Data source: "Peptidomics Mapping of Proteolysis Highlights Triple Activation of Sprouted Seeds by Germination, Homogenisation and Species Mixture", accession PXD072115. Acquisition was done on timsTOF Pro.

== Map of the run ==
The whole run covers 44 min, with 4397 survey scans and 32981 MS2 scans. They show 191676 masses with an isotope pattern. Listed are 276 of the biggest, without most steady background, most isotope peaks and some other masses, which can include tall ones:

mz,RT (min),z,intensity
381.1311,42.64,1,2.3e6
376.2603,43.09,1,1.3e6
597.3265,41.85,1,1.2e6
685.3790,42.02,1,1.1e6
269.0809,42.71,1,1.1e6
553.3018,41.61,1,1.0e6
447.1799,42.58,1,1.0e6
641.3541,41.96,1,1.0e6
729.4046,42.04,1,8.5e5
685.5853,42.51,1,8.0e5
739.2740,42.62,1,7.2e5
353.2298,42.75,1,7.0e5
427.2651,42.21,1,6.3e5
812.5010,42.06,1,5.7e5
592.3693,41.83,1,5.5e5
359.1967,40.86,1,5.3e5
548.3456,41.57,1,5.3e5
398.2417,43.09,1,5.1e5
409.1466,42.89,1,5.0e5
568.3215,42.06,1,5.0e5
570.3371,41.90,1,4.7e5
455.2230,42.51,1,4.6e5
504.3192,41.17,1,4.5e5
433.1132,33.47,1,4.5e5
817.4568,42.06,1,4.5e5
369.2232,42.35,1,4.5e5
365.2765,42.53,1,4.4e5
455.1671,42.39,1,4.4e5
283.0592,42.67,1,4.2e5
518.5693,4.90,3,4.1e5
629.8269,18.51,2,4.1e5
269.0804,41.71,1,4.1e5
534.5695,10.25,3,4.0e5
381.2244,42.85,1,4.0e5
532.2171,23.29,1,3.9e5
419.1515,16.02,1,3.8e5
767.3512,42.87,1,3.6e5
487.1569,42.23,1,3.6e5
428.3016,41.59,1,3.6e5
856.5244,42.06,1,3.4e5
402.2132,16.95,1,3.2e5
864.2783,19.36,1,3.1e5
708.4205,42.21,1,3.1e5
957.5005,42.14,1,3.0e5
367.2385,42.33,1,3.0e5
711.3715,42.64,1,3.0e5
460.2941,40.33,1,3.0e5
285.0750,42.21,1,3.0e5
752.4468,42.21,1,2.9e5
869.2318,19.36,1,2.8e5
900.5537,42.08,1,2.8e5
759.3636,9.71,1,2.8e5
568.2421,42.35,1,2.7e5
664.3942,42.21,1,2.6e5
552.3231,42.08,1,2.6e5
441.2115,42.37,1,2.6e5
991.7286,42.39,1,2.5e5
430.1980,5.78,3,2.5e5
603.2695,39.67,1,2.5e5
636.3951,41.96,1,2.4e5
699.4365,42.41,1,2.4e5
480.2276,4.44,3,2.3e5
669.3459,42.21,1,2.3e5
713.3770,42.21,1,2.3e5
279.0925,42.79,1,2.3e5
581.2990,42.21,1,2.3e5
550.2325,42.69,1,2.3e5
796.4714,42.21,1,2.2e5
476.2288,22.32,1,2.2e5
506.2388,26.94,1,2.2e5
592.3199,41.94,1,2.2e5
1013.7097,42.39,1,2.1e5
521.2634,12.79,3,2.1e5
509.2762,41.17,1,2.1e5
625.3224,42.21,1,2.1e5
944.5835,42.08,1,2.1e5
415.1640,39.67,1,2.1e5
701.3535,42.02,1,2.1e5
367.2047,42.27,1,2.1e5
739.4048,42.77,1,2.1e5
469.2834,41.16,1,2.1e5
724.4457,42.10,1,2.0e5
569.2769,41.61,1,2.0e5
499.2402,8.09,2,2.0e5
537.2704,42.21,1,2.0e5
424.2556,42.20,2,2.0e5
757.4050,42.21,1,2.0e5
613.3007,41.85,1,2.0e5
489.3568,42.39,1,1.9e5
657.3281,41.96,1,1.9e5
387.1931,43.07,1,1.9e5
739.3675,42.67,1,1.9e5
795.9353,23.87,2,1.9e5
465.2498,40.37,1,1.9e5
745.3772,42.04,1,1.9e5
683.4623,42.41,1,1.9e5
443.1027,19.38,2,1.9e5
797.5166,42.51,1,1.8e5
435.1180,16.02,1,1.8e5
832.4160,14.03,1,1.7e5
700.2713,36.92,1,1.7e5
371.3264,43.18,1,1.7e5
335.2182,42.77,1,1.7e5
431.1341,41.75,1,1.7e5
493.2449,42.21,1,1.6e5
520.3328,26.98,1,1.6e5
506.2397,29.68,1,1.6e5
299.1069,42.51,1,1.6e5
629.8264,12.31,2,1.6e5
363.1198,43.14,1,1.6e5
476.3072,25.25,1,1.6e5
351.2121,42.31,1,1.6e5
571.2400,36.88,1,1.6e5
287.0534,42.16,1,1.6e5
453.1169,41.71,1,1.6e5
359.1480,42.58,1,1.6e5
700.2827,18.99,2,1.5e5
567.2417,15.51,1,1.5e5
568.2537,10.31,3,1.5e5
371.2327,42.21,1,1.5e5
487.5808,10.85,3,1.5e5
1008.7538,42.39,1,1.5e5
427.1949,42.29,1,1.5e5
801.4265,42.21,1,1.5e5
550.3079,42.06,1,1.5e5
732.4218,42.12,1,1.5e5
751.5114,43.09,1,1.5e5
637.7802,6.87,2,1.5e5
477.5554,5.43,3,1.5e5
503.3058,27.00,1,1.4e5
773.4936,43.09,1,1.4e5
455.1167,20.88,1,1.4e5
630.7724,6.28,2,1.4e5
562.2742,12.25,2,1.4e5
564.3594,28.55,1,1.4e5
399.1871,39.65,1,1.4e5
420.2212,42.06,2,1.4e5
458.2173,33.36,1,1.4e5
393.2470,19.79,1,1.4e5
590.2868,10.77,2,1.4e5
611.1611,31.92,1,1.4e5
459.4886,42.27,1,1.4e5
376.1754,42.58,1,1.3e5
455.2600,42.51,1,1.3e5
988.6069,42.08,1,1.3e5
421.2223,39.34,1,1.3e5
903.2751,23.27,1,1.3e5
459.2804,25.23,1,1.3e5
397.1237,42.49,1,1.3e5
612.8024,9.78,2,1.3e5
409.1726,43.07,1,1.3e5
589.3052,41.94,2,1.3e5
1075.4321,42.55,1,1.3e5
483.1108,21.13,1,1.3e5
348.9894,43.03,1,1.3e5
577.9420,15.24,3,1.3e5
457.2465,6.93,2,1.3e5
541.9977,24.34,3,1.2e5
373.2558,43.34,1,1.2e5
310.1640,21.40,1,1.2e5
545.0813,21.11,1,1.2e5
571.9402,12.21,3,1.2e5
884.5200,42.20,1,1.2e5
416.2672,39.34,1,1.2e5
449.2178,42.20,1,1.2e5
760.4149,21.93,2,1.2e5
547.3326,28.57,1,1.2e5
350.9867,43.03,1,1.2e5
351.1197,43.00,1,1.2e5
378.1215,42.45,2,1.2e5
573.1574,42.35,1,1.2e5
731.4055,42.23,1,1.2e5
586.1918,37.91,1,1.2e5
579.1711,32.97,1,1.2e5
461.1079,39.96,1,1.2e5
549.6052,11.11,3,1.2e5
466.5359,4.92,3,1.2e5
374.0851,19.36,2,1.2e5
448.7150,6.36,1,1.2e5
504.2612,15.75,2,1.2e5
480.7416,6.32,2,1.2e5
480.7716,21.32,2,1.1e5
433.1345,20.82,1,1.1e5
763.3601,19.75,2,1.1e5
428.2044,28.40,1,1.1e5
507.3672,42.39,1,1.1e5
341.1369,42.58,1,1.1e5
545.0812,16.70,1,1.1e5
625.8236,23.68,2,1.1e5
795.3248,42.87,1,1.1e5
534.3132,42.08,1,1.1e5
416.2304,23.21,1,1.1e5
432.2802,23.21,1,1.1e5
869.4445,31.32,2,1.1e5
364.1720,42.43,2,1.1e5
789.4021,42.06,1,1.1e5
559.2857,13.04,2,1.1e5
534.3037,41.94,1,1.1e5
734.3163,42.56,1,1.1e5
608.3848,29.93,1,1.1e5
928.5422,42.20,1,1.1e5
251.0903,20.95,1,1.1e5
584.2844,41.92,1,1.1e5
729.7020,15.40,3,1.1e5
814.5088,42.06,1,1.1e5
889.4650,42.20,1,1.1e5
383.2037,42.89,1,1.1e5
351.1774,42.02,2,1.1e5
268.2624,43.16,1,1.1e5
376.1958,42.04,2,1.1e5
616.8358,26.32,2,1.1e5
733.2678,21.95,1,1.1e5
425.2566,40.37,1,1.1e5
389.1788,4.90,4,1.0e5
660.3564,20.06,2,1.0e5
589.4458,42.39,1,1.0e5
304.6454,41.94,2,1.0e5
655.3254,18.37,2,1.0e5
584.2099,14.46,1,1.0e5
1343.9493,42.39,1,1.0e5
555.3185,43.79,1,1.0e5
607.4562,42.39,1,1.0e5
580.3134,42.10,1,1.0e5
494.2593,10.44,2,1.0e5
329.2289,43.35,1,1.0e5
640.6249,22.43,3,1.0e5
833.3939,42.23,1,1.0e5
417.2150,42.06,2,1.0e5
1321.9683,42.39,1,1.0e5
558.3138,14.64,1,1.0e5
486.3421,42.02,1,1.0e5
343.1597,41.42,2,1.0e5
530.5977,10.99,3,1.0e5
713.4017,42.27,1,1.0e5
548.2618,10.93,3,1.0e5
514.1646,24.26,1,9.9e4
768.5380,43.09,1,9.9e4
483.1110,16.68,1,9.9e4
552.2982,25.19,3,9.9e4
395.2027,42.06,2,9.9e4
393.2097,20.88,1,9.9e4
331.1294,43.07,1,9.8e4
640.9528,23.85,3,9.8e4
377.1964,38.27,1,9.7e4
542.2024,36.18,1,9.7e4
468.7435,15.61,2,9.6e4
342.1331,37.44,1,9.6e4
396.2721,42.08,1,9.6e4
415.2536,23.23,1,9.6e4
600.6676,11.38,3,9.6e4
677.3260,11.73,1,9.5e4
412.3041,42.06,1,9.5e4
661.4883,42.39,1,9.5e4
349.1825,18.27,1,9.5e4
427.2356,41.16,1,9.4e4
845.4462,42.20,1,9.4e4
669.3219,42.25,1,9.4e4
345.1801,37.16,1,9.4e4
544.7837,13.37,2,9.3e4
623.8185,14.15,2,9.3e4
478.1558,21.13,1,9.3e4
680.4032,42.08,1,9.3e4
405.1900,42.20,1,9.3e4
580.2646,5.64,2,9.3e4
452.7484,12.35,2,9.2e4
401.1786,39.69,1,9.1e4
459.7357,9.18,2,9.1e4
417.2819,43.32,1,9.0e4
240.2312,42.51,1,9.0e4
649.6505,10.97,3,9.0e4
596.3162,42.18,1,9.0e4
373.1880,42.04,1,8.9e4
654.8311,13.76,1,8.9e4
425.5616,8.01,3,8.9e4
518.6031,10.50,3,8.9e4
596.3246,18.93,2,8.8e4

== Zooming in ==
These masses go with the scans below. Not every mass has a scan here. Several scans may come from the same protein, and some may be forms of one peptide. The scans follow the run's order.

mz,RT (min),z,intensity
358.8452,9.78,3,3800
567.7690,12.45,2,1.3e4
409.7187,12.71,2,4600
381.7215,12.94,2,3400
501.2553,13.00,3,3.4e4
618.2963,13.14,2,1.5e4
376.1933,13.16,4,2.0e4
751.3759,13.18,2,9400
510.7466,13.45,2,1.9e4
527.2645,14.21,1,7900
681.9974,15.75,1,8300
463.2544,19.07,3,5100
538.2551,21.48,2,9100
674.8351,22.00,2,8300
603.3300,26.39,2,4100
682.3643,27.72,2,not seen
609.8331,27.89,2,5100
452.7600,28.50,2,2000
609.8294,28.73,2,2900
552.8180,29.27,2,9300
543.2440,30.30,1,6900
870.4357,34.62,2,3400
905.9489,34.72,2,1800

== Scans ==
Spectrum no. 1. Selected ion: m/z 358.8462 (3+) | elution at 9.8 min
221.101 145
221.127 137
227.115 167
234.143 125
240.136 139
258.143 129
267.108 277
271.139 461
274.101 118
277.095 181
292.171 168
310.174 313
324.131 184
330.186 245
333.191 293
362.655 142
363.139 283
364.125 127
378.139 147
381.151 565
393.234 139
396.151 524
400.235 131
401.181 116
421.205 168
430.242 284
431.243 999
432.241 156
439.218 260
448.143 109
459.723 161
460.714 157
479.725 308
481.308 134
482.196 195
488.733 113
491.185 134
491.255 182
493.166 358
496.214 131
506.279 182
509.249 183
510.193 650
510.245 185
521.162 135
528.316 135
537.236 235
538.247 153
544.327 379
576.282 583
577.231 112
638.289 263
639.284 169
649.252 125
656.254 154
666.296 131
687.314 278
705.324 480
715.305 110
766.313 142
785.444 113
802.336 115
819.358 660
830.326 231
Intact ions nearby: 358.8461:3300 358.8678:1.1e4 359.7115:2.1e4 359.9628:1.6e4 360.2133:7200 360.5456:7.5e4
Call: VGVNEHEYK [confident, 99%]
Fragment ions: 271.139 -> internal-GVN, 310.174 -> y2, 363.139 -> internal-NEH-18, 378.139 -> internal-EHE-18, 381.151 -> internal-NEH, 396.151 -> internal-EHE, 401.181 -> y6-18^2+, 421.205 -> y3-18, 439.218 -> y3, 459.723 -> y7^2+, 479.725 -> y8-17^2+, 510.193 -> internal-NEHE, 576.282 -> y4, 687.314 -> y5-18, 705.324 -> y5, 802.336 -> y6-17, 819.358 -> y6

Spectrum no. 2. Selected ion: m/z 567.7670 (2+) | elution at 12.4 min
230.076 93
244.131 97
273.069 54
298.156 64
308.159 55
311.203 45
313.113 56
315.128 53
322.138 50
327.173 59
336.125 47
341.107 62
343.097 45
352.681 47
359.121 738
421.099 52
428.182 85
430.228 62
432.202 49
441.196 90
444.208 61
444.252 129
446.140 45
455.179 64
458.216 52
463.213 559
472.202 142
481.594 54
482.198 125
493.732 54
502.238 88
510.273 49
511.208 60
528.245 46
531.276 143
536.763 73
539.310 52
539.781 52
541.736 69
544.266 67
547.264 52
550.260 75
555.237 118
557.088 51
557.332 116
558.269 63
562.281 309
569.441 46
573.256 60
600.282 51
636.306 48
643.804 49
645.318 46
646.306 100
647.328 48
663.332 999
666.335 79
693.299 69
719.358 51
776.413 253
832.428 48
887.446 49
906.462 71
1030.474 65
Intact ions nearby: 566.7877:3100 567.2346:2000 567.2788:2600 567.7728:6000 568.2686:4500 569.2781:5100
Call: NDELTVKDSN [confident, 99%]
Fragment ions: 230.076 -> b2, 341.107 -> b3-18, 359.121 -> b3, 430.228 -> internal-VKDS, 444.208 -> a4, 455.179 -> b4-17, 458.216 -> b8^2+, 463.213 -> y4, 472.202 -> b4, 502.238 -> y9-17^2+, 544.266 -> y5-18, 555.237 -> b5-18, 562.281 -> y5, 573.256 -> b5, 645.318 -> y6-18, 646.306 -> y6-17, 663.332 -> y6, 776.413 -> y7, 887.446 -> y8-18

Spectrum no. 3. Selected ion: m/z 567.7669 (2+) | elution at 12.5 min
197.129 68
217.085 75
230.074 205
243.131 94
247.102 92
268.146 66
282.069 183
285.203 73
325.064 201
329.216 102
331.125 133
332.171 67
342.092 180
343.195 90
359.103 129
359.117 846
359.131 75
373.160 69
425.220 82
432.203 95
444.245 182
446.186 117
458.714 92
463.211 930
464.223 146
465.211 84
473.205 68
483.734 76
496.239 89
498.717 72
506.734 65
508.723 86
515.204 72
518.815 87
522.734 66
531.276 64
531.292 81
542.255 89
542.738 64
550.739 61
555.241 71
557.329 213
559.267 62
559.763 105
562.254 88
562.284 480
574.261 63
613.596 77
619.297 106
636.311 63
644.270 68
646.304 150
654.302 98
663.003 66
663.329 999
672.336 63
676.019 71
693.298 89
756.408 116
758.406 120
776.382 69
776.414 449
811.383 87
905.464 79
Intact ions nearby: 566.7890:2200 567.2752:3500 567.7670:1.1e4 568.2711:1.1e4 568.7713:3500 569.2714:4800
Same precursor as scan 2 and at about the same time. Recurring here: that scan's b2, b3, y4, y5, y6 and y7.
Call: NDELTVKDSN [confident, 99%]
Fragment ions: 230.074 -> b2, 329.216 -> internal-TVK, 331.125 -> a3, 332.171 -> y6^2+, 342.092 -> b3-17, 343.195 -> internal-VKD, 359.117 -> b3, 444.245 -> internal-TVKD, 446.186 -> y4-17, 463.211 -> y4, 555.241 -> b5-18, 562.284 -> y5, 646.304 -> y6-17, 654.302 -> b6-18, 663.329 -> y6, 758.406 -> y7-18, 776.414 -> y7, 905.464 -> y8

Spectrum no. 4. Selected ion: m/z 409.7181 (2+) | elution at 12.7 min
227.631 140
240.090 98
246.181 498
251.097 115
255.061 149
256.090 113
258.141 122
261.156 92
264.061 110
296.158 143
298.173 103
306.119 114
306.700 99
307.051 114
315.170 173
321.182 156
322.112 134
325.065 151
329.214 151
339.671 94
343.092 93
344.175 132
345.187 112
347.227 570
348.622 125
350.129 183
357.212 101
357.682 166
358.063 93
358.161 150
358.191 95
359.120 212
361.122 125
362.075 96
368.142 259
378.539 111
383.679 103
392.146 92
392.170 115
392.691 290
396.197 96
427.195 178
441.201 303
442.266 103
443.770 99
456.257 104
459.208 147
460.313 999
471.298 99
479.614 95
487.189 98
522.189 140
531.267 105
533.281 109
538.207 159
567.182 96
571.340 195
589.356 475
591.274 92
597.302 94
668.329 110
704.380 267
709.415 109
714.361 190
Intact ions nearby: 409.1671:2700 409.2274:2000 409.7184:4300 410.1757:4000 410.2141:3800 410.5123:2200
Against scan 3, this peptide measures about 316.10 Da lighter. Recurring here: scan 3's b3. Moved by the same mass: that scan's y5 to 246.181 (y2 here), y6 to 347.227 (y3 here), y7 to 460.313 (y4 here), y8 to 589.356 (y5 here).
Call: NDELTVK [confident, 99%]
Fragment ions: 246.181 -> y2, 329.214 -> y3-18, 347.227 -> y3, 358.161 -> internal-DEL, 359.120 -> b3, 459.208 -> internal-DELT, 460.313 -> y4, 571.340 -> y5-18, 589.356 -> y5, 704.380 -> y6

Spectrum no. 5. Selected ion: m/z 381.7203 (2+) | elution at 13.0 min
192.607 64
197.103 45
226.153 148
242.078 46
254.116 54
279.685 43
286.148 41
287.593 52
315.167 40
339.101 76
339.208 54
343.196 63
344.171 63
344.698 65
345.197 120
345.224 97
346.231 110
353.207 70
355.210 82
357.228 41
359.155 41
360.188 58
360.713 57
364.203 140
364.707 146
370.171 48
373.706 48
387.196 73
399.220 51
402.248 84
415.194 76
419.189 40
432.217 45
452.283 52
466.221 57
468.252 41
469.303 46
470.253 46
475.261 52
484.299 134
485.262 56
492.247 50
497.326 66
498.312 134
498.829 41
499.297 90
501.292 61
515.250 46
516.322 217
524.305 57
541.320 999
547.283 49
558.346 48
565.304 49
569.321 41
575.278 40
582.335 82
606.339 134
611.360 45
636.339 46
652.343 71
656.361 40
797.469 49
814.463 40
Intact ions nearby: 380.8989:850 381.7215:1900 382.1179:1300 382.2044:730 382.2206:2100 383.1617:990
Call: GFGRIGR [probable, 95%]
Fragment ions: 286.148 -> b6-17^2+, 344.698 -> y6-17^2+, 345.224 -> y3, 353.207 -> y6^2+, 484.299 -> y4-17, 541.320 -> y5-17, 558.346 -> y5

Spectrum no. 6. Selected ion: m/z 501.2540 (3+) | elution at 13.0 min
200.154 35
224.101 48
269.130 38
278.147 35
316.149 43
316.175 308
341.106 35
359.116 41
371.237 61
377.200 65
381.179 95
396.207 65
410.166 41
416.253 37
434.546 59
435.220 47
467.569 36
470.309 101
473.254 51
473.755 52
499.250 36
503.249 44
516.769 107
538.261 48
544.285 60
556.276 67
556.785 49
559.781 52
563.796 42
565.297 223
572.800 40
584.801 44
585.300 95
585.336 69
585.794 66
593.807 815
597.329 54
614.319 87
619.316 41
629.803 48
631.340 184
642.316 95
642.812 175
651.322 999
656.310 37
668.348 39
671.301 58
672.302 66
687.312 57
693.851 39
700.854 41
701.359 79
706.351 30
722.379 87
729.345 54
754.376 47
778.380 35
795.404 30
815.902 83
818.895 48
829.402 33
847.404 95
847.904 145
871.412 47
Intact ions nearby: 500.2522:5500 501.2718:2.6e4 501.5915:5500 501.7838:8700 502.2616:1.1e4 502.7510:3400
Call: TVDGPSAKDWRGGR [confident, 99%]
Fragment ions: 316.149 -> b3, 316.175 -> y5^2+, 396.207 -> y11^3+, 434.546 -> y12^3+, 467.569 -> y13^3+, 473.254 -> y8^2+, 473.755 -> y8^2+ isotope, 499.250 -> internal-PSAKD, 516.769 -> y9^2+, 556.785 -> y10-17^2+, 565.297 -> y10^2+, 584.801 -> y11-18^2+, 585.300 -> y11-17^2+, 593.807 -> y11^2+, 614.319 -> y5-17, 631.340 -> y5, 642.316 -> y12-18^2+, 642.812 -> y12-17^2+, 651.322 -> y12^2+, 700.854 -> y13^2+, 729.345 -> y6-17, 871.412 -> b9

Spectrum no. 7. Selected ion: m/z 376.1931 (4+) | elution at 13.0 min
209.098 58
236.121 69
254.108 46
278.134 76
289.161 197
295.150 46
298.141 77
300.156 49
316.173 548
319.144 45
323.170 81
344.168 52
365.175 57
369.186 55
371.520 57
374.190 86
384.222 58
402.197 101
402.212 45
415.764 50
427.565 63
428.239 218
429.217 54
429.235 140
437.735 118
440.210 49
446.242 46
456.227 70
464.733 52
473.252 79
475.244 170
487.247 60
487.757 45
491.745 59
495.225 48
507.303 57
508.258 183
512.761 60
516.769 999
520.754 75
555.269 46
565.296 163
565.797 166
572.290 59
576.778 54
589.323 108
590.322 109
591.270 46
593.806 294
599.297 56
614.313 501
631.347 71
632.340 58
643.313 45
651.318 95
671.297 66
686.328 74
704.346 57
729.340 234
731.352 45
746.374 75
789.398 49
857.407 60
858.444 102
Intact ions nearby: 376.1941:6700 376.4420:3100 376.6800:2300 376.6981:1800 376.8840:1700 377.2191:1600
The same neutral mass as scan 6, in a different charge state and at about the same time. Recurring here: scan 6's y5, y5^2+, y8^2+, y9^2+, y10^2+, y11^2+ and y12^2+.
Call: TVDGPSAKDWRGGR [confident, 99%]
Fragment ions: 289.161 -> y3, 298.141 -> b3-18, 316.173 -> y5^2+, 365.175 -> y6-17^2+, 384.222 -> internal-PSAK, 402.197 -> internal-SAKD, 428.239 -> y4-17, 429.217 -> y7-17^2+, 437.735 -> y7^2+, 473.252 -> y8^2+, 508.258 -> y9-17^2+, 516.769 -> y9^2+, 565.296 -> y10^2+, 565.797 -> y10^2+ isotope, 593.806 -> y11^2+, 614.313 -> y5-17, 631.347 -> y5, 651.318 -> y12^2+, 729.340 -> y6-17, 746.374 -> y6

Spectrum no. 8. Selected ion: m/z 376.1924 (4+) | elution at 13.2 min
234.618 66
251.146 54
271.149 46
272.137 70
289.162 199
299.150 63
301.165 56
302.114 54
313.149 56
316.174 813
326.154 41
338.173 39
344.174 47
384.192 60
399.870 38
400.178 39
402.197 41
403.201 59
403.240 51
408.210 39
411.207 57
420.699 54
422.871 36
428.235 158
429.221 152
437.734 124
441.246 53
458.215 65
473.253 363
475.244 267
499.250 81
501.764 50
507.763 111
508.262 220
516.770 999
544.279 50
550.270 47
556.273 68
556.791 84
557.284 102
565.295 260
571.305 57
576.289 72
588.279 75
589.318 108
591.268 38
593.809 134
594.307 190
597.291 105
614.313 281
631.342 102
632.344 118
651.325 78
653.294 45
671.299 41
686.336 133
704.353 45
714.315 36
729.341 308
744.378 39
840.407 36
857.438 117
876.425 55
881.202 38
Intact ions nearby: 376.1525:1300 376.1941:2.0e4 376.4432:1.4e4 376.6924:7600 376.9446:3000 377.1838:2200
Same neutral mass as scan 6, at another charge and at about the same time. Recurring here: that scan's y5, y5^2+, y8^2+, y9^2+, y10^2+, y11^2+ and y12^2+.
Call: TVDGPSAKDWRGGR [confident, 99%]
Fragment ions: 271.149 -> y3-18, 272.137 -> y3-17, 289.162 -> y3, 302.114 -> internal-DW, 313.149 -> internal-GPSA, 316.174 -> y5^2+, 402.197 -> internal-SAKD, 428.235 -> y4-17, 429.221 -> y7-17^2+, 437.734 -> y7^2+, 458.215 -> internal-DWR, 473.253 -> y8^2+, 499.250 -> internal-PSAKD, 507.763 -> y9-18^2+, 508.262 -> y9-17^2+, 516.770 -> y9^2+, 556.791 -> y10-17^2+, 565.295 -> y10^2+, 593.809 -> y11^2+, 594.307 -> y11^2+ isotope, 614.313 -> y5-17, 631.342 -> y5, 651.325 -> y12^2+, 729.341 -> y6-17, 857.438 -> y7-17

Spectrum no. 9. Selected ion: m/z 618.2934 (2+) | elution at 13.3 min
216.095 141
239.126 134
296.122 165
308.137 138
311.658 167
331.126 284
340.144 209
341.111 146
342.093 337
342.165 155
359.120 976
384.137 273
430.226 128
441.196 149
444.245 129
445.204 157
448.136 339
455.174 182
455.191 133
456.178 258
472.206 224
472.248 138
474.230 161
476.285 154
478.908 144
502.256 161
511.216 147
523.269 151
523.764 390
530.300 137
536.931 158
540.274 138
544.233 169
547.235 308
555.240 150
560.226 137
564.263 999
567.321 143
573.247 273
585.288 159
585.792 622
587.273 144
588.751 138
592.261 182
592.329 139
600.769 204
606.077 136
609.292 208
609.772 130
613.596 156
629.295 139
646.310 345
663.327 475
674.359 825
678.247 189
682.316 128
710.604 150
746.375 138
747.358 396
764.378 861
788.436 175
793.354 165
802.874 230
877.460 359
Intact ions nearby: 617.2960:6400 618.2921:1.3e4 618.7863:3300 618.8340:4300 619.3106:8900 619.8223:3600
Against scan 2, this peptide measures about 101.05 Da heavier. Shared peaks include that scan's b3, b4 and b5. Shifted by that mass: that scan's y4 to 564.263 (y5 here), y5 to 663.327 (y6 here), y6 to 764.378 (y7 here), y7 to 877.460 (y8 here).
Call: NDELTVKDSNT [probable, 90%]
Fragment ions: 216.095 -> y2-18, 331.126 -> a3, 341.111 -> b3-18, 342.093 -> b3-17, 359.120 -> b3, 430.226 -> y8-18^2+, 444.245 -> internal-TVKD, 445.204 -> internal-KDSN, 455.174 -> b4-17, 472.206 -> b4, 547.235 -> y5-17, 555.240 -> b5-18, 564.263 -> y5, 573.247 -> b5, 609.292 -> p-18^2+, 609.772 -> p-17^2+, 646.310 -> y6-17, 663.327 -> y6, 746.375 -> y7-18, 747.358 -> y7-17, 764.378 -> y7, 877.460 -> y8

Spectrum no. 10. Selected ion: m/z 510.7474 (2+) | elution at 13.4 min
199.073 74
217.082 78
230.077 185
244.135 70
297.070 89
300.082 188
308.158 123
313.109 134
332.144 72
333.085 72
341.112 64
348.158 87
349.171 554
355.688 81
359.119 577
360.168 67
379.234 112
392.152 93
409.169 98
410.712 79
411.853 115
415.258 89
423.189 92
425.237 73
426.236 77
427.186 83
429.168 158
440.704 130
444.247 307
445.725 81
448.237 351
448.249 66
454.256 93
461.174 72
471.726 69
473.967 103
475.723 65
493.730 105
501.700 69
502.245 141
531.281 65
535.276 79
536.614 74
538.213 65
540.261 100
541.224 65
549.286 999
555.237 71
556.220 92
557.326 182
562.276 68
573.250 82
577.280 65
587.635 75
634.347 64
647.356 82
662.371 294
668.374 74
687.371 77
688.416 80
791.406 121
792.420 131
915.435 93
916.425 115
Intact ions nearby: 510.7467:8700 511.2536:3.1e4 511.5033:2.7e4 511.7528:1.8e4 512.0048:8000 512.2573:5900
Compared with scan 3, the neutral mass is about 114.04 Da lighter. Shared peaks include that scan's b2 and b3. Moved by the same mass: scan 3's y4 to 349.171 (y3 here), y5 to 448.237 (y4 here), y6 to 549.286 (y5 here), y7 to 662.371 (y6 here).
Call: NDELTVKDS [confident, 99%]
Fragment ions: 230.077 -> b2, 332.144 -> y3-17, 341.112 -> b3-18, 349.171 -> y3, 359.119 -> b3, 444.247 -> internal-TVKD, 448.237 -> y4, 531.281 -> y5-18, 549.286 -> y5, 555.237 -> b5-18, 556.220 -> b5-17, 573.250 -> b5, 662.371 -> y6, 791.406 -> y7, 915.435 -> b8

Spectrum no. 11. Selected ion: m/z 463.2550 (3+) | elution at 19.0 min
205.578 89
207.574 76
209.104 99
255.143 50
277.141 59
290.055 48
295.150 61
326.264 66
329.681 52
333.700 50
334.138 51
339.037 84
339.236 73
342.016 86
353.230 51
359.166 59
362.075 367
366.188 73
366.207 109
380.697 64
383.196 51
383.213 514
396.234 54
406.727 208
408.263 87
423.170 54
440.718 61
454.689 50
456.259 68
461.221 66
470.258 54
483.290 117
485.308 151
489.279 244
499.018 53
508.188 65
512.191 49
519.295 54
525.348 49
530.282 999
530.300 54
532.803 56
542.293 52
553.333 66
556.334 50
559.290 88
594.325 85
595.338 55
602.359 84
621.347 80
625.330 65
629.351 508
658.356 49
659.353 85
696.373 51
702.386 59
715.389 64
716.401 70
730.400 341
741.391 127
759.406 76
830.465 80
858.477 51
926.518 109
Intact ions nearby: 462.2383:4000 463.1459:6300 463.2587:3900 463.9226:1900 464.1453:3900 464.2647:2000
Call: FGEKPVTVFAHR [confident, 99%]
Fragment ions: 209.104 -> internal-AH, 295.150 -> y2-17, 329.681 -> b6^2+, 334.138 -> b3, 366.188 -> y3-17, 383.213 -> y3, 406.727 -> y7-17^2+, 519.295 -> y9-17^2+, 530.282 -> y4, 559.290 -> b5, 629.351 -> y5, 658.356 -> b6, 730.400 -> y6, 741.391 -> b7-18, 759.406 -> b7, 858.477 -> b8, 926.518 -> y8

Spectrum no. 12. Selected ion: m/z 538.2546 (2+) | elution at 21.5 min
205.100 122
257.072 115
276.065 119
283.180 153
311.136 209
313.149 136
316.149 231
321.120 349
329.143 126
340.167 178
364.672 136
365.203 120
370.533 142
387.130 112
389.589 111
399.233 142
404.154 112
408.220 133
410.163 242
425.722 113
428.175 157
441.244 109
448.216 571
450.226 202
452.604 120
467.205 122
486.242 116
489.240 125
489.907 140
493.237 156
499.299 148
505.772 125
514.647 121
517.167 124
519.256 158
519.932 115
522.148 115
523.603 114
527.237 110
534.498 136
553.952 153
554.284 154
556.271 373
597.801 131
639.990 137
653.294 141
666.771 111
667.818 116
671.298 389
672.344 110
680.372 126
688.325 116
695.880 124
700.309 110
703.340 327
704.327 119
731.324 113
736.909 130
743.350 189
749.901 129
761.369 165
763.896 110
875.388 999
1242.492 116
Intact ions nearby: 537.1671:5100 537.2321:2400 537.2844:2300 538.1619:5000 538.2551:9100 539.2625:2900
Call: TVDGPSAKDW [confident, 99%]
Fragment ions: 205.100 -> y1, 313.149 -> internal-GPSA, 316.149 -> b3, 448.216 -> y3, 519.256 -> y4, 703.340 -> y6, 875.388 -> y8

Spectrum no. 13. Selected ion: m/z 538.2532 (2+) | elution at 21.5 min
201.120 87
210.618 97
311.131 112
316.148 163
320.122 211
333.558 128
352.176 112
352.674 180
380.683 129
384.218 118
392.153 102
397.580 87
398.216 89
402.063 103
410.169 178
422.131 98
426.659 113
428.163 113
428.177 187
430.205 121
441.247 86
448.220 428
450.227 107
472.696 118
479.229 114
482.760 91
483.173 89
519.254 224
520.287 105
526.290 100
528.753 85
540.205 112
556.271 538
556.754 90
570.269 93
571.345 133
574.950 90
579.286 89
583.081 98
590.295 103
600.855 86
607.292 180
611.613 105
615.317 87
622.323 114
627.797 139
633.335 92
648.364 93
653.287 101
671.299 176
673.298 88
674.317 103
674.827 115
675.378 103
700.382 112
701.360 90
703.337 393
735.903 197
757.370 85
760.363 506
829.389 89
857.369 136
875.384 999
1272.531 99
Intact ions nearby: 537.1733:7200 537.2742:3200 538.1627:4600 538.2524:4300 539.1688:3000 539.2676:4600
The same precursor as scan 12 and at about the same time. Shared peaks include scan 12's b3, y3, y4, y6 and y8.
Call: TVDGPSAKDW [confident, 99%]
Fragment ions: 201.120 -> b2, 316.148 -> b3, 320.122 -> y2, 352.176 -> y6^2+, 380.683 -> y7^2+, 430.205 -> y3-18, 448.220 -> y3, 519.254 -> y4, 703.337 -> y6, 760.363 -> y7, 857.369 -> y8-18, 875.384 -> y8

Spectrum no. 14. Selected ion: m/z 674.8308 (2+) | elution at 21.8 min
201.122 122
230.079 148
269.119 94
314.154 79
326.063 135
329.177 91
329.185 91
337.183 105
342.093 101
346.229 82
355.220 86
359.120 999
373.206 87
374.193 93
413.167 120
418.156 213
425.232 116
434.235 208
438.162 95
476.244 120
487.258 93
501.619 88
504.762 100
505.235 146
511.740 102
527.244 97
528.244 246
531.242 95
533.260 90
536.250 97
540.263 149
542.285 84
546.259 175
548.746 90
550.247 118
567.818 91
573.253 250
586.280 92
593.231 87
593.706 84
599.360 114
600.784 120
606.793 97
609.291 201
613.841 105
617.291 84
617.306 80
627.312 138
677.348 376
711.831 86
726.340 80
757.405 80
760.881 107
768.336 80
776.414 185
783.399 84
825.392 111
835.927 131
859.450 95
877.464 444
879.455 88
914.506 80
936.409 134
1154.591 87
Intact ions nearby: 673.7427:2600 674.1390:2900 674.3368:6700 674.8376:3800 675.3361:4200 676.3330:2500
Against scan 9, this peptide measures about 113.07 Da heavier. Recurring here: scan 9's b3 and b5. Shifted by that mass: that scan's y5 to 677.348 (y6 here), y6 to 776.414 (y7 here), y7 to 877.464 (y8 here).
Call: NDELTVKDSNTL [confident, 99%]
Fragment ions: 230.079 -> b2, 329.185 -> y3-18, 342.093 -> b3-17, 359.120 -> b3, 418.156 -> internal-DSNT, 531.242 -> y5-18, 550.247 -> b10-17^2+, 573.253 -> b5, 609.291 -> b11^2+, 677.348 -> y6, 776.414 -> y7, 859.450 -> y8-18, 877.464 -> y8

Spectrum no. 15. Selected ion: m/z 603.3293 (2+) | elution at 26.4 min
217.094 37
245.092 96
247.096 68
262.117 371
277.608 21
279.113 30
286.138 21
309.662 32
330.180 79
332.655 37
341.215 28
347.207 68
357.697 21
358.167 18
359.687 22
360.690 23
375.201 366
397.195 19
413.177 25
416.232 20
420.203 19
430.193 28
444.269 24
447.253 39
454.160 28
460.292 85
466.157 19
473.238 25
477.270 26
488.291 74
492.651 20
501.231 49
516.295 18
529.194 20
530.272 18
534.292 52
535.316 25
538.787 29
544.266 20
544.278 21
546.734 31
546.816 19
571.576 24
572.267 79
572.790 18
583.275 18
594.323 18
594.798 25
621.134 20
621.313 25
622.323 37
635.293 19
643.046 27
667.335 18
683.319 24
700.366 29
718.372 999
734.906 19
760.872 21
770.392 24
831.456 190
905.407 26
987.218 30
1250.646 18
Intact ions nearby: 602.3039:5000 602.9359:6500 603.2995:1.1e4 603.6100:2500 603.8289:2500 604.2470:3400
Call: FNIIPSSTGAAK [confident, 99%]
Fragment ions: 245.092 -> b2-17, 262.117 -> b2, 341.215 -> internal-NII, 347.207 -> a3, 359.687 -> y8^2+, 375.201 -> b3, 416.232 -> y9^2+, 430.193 -> internal-PSSTG, 447.253 -> y5, 460.292 -> a4, 488.291 -> b4, 501.231 -> internal-PSSTGA, 534.292 -> y6, 594.323 -> p-18^2+, 621.313 -> y7, 700.366 -> y8-18, 718.372 -> y8, 831.456 -> y9

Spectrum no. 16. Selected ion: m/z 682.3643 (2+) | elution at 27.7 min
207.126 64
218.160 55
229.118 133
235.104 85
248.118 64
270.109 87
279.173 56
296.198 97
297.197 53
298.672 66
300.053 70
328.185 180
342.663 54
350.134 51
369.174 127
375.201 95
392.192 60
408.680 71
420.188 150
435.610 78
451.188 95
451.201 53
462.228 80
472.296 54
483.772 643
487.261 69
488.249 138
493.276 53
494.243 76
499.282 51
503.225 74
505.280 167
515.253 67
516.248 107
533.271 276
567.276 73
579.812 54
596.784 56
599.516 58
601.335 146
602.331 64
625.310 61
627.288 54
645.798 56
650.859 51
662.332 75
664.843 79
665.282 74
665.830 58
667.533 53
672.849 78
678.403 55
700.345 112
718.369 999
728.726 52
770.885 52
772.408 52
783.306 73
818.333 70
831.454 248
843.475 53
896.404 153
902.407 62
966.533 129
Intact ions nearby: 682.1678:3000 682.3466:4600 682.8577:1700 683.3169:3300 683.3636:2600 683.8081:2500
Against scan 15, this peptide measures about 158.07 Da heavier. Shared peaks include scan 15's y8 and y9. Moved by the same mass: scan 15's b2 to 420.188 (b4 here), b3 to 533.271 (b5 here).
Call: ASFNIIPSSTGAAK [possible, 60%]; or anything else [possible, 40%]
Fragment ions: 375.201 -> internal-FNI, 392.192 -> a4, 420.188 -> b4, 505.280 -> a5, 515.253 -> b5-18, 516.248 -> b5-17, 533.271 -> b5, 718.369 -> y8, 831.454 -> y9

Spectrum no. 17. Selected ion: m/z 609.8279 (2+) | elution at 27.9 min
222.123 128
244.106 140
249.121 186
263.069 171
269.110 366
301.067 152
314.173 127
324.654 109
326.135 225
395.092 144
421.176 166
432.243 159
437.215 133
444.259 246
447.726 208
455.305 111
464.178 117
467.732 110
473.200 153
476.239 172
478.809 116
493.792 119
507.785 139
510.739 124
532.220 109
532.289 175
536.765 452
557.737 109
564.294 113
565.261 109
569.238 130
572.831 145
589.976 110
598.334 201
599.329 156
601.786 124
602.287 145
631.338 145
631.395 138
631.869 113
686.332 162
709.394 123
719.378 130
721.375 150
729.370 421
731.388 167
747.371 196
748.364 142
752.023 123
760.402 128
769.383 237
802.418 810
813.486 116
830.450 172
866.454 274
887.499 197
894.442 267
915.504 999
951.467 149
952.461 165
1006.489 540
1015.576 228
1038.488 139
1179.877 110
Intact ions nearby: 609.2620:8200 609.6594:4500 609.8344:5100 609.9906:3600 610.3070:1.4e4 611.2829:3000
Call: VINDRFGIVEG [possible, 50%]; or VLNDRFGIVEG [possible, 50%]
Leucine and isoleucine cannot be told apart here.
Fragment ions (top candidate): 507.785 -> b9^2+, 598.334 -> b5, 760.402 -> y7-17, 802.418 -> b7, 915.504 -> b8, 1006.489 -> y9

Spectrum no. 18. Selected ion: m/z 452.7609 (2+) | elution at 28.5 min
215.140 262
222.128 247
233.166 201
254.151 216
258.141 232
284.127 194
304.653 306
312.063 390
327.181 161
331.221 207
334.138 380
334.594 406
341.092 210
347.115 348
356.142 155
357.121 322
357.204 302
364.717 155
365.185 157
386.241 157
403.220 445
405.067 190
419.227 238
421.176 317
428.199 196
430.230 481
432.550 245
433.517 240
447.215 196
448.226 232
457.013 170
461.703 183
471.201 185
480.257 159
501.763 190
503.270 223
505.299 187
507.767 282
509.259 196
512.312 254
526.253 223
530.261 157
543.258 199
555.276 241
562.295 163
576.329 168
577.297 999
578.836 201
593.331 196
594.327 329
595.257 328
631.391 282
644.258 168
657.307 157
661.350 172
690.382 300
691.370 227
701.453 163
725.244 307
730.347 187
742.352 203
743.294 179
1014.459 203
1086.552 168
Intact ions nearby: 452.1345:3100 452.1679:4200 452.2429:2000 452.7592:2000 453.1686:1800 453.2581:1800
Call: TLLFGEKP [probable, 85%]; or anything else [unlikely, 15%]
Fragment ions: 215.140 -> b2, 430.230 -> y4, 577.297 -> y5, 661.350 -> b6, 690.382 -> y6

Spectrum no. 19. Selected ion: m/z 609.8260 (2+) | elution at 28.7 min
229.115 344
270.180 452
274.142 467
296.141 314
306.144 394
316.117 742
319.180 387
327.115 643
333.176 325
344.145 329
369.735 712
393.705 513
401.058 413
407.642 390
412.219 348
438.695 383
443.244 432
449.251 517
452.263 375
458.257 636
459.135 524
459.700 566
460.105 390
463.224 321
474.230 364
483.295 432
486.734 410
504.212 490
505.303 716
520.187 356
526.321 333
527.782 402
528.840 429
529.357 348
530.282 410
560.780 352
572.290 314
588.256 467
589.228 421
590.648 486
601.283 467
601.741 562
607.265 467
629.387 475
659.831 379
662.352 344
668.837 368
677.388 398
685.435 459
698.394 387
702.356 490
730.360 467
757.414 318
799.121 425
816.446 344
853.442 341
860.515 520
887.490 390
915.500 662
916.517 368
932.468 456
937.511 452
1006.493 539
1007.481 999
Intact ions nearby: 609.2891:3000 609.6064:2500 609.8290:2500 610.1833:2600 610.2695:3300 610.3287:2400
Call: unknown

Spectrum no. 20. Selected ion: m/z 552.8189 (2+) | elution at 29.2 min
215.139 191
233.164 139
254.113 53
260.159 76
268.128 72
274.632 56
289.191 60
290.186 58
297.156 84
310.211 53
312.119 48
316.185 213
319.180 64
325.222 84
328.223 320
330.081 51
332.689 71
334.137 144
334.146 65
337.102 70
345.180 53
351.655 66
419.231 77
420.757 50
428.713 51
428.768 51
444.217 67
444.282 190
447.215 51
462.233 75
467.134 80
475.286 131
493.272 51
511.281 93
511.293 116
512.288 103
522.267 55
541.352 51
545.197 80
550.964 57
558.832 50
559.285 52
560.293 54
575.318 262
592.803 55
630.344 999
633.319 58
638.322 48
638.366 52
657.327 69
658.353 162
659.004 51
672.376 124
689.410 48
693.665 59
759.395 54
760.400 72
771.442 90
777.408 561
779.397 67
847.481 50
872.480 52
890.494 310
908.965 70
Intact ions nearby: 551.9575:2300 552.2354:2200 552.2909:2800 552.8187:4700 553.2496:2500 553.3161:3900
Compared with scan 18, this peptide measures about 200.12 Da heavier. Shared peaks include that scan's b2. Shifted by that mass: that scan's y4 to 630.344 (y6 here), y5 to 777.408 (y7 here), y6 to 890.494 (y8 here).
Call: TLLFGEKPVT [confident, 99%]
Fragment ions: 215.139 -> b2, 310.211 -> b3-18, 316.185 -> y3, 325.222 -> internal-KPV, 328.223 -> b3, 334.137 -> internal-FGE, 444.282 -> y4, 462.233 -> internal-FGEK, 475.286 -> b4, 630.344 -> y6, 759.395 -> y7-18, 760.400 -> y7-17, 771.442 -> b7-18, 777.408 -> y7, 872.480 -> y8-18, 890.494 -> y8

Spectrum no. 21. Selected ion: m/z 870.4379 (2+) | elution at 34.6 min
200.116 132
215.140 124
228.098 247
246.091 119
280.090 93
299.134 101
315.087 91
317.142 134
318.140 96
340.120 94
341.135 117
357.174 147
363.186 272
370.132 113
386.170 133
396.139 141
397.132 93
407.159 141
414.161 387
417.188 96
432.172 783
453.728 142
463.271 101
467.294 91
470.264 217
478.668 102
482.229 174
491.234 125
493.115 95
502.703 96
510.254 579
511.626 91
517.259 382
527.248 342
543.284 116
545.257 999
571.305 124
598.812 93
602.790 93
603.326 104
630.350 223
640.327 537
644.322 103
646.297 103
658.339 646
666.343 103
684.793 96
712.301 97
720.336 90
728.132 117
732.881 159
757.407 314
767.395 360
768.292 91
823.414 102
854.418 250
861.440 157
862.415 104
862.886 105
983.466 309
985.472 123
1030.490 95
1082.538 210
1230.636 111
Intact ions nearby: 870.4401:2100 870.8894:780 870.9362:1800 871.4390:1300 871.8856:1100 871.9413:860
Call: STGADIIVESTGVFTDK [confident, 99%]
Fragment ions: 228.098 -> b3-18, 299.134 -> b4-18, 317.142 -> b4, 357.174 -> internal-GADI, 363.186 -> y3, 414.161 -> b5-18, 432.172 -> b5, 510.254 -> y4, 517.259 -> a6, 527.248 -> b6-18, 545.257 -> b6, 640.327 -> b7-18, 658.339 -> b7, 666.343 -> y6, 757.407 -> b8, 767.395 -> y7, 854.418 -> y8, 983.466 -> y9, 1082.538 -> y10

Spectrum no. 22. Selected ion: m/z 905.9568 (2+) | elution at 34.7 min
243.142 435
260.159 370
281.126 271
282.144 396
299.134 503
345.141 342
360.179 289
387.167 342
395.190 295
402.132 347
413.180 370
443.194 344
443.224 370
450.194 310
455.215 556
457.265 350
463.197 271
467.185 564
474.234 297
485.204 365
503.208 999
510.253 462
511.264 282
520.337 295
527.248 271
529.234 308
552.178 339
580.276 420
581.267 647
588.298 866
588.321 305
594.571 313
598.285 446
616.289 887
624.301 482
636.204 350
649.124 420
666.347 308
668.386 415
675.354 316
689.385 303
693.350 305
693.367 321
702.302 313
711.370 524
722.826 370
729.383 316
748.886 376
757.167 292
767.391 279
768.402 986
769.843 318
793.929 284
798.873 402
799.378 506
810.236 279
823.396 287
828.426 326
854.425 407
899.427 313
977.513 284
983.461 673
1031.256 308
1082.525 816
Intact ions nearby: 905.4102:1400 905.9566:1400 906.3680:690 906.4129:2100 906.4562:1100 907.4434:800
Against scan 21, this peptide measures about 71.04 Da heavier. Recurring here: that scan's y4, y6, y7, y8, y9 and y10. Moved by the same mass: that scan's b5 to 503.208 (b6 here), b6 to 616.289 (b7 here), b7 to 729.383 (b8 here).
Call: ASTGADIIVESTGVFTDK [probable, 90%]
Fragment ions: 299.134 -> b4-18, 345.141 -> internal-TGAD, 485.204 -> b6-18, 503.208 -> b6, 510.253 -> y4, 588.298 -> a7, 598.285 -> b7-18, 616.289 -> b7, 666.347 -> y6, 711.370 -> b8-18, 729.383 -> b8, 767.391 -> y7, 854.425 -> y8, 983.461 -> y9, 1082.525 -> y10

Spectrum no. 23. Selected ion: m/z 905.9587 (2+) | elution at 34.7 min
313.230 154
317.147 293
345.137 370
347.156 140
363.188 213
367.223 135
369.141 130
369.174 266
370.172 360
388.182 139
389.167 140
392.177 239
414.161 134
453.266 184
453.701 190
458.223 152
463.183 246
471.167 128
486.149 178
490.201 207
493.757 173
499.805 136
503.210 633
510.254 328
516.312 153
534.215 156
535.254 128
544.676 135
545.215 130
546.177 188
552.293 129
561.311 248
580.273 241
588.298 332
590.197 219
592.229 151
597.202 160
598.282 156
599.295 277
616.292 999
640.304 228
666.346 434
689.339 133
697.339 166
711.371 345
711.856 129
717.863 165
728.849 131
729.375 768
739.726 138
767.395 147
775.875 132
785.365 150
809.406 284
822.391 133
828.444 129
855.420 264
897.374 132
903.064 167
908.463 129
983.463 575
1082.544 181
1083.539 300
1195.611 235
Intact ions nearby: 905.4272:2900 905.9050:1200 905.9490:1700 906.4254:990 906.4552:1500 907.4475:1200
Same precursor as scan 22 and at about the same time. The peaks in common include that scan's b6, b7, b8, y4, y6, y7, y9 and y10.
Call: ASTGADIIVESTGVFTDK [confident, 99%]
Fragment ions: 317.147 -> b4, 363.188 -> y3, 370.172 -> b5-18, 388.182 -> b5, 503.210 -> b6, 510.254 -> y4, 588.298 -> a7, 598.282 -> b7-18, 616.292 -> b7, 666.346 -> y6, 711.371 -> b8-18, 729.375 -> b8, 767.395 -> y7, 828.444 -> b9, 983.463 -> y9, 1082.544 -> y10, 1195.611 -> y11

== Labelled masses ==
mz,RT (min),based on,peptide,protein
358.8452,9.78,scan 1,VGVNEHEYK,GAPDH
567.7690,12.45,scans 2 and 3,NDELTVKDSN,GAPDH
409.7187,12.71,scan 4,NDELTVK,GAPDH
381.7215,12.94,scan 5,GFGRIGR,GAPDH (or a close relative)
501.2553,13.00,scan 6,TVDGPSAKDWRGGR,GAPDH
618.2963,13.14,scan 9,NDELTVKDSNT,GAPDH
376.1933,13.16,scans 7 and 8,TVDGPSAKDWRGGR,GAPDH
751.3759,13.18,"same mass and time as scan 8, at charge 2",TVDGPSAKDWRGGR,GAPDH
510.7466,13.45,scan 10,NDELTVKDS,GAPDH
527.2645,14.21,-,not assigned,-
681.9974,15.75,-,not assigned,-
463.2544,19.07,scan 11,FGEKPVTVFAHR,GAPDH
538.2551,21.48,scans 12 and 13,TVDGPSAKDW,GAPDH
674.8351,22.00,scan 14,NDELTVKDSNTL,GAPDH
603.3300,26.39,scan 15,FNIIPSSTGAAK,GAPDH
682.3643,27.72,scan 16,ASFNIIPSSTGAAK (uncertain),"GAPDH, if the peptide is right"
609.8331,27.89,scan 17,VINDRFGIVEG (I or L uncertain),GAPDH
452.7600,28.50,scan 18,TLLFGEKP,GAPDH
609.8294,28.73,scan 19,not assigned,-
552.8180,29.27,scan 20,TLLFGEKPVT,GAPDH
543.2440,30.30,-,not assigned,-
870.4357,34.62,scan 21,STGADIIVESTGVFTDK,GAPDH
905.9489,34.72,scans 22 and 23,ASTGADIIVESTGVFTDK,GAPDH

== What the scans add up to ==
- Scans 1, 2, 3, 4, 5, 6, 7, 8, 9, 10, 11, 12, 13, 14, 15, 17, 18, 20, 21, 22 and 23: 16 peptides of Glyceraldehyde-3-phosphate dehydrogenase (GAPDH, A0A3Q7K878). These scans cover residues 10-16, 58-82, 90-107, 135-143, 165-175, 189-202 and 206-217 of its 337 residues. 1 of the peptides could also come from a close relative. Scan 16 may belong here too.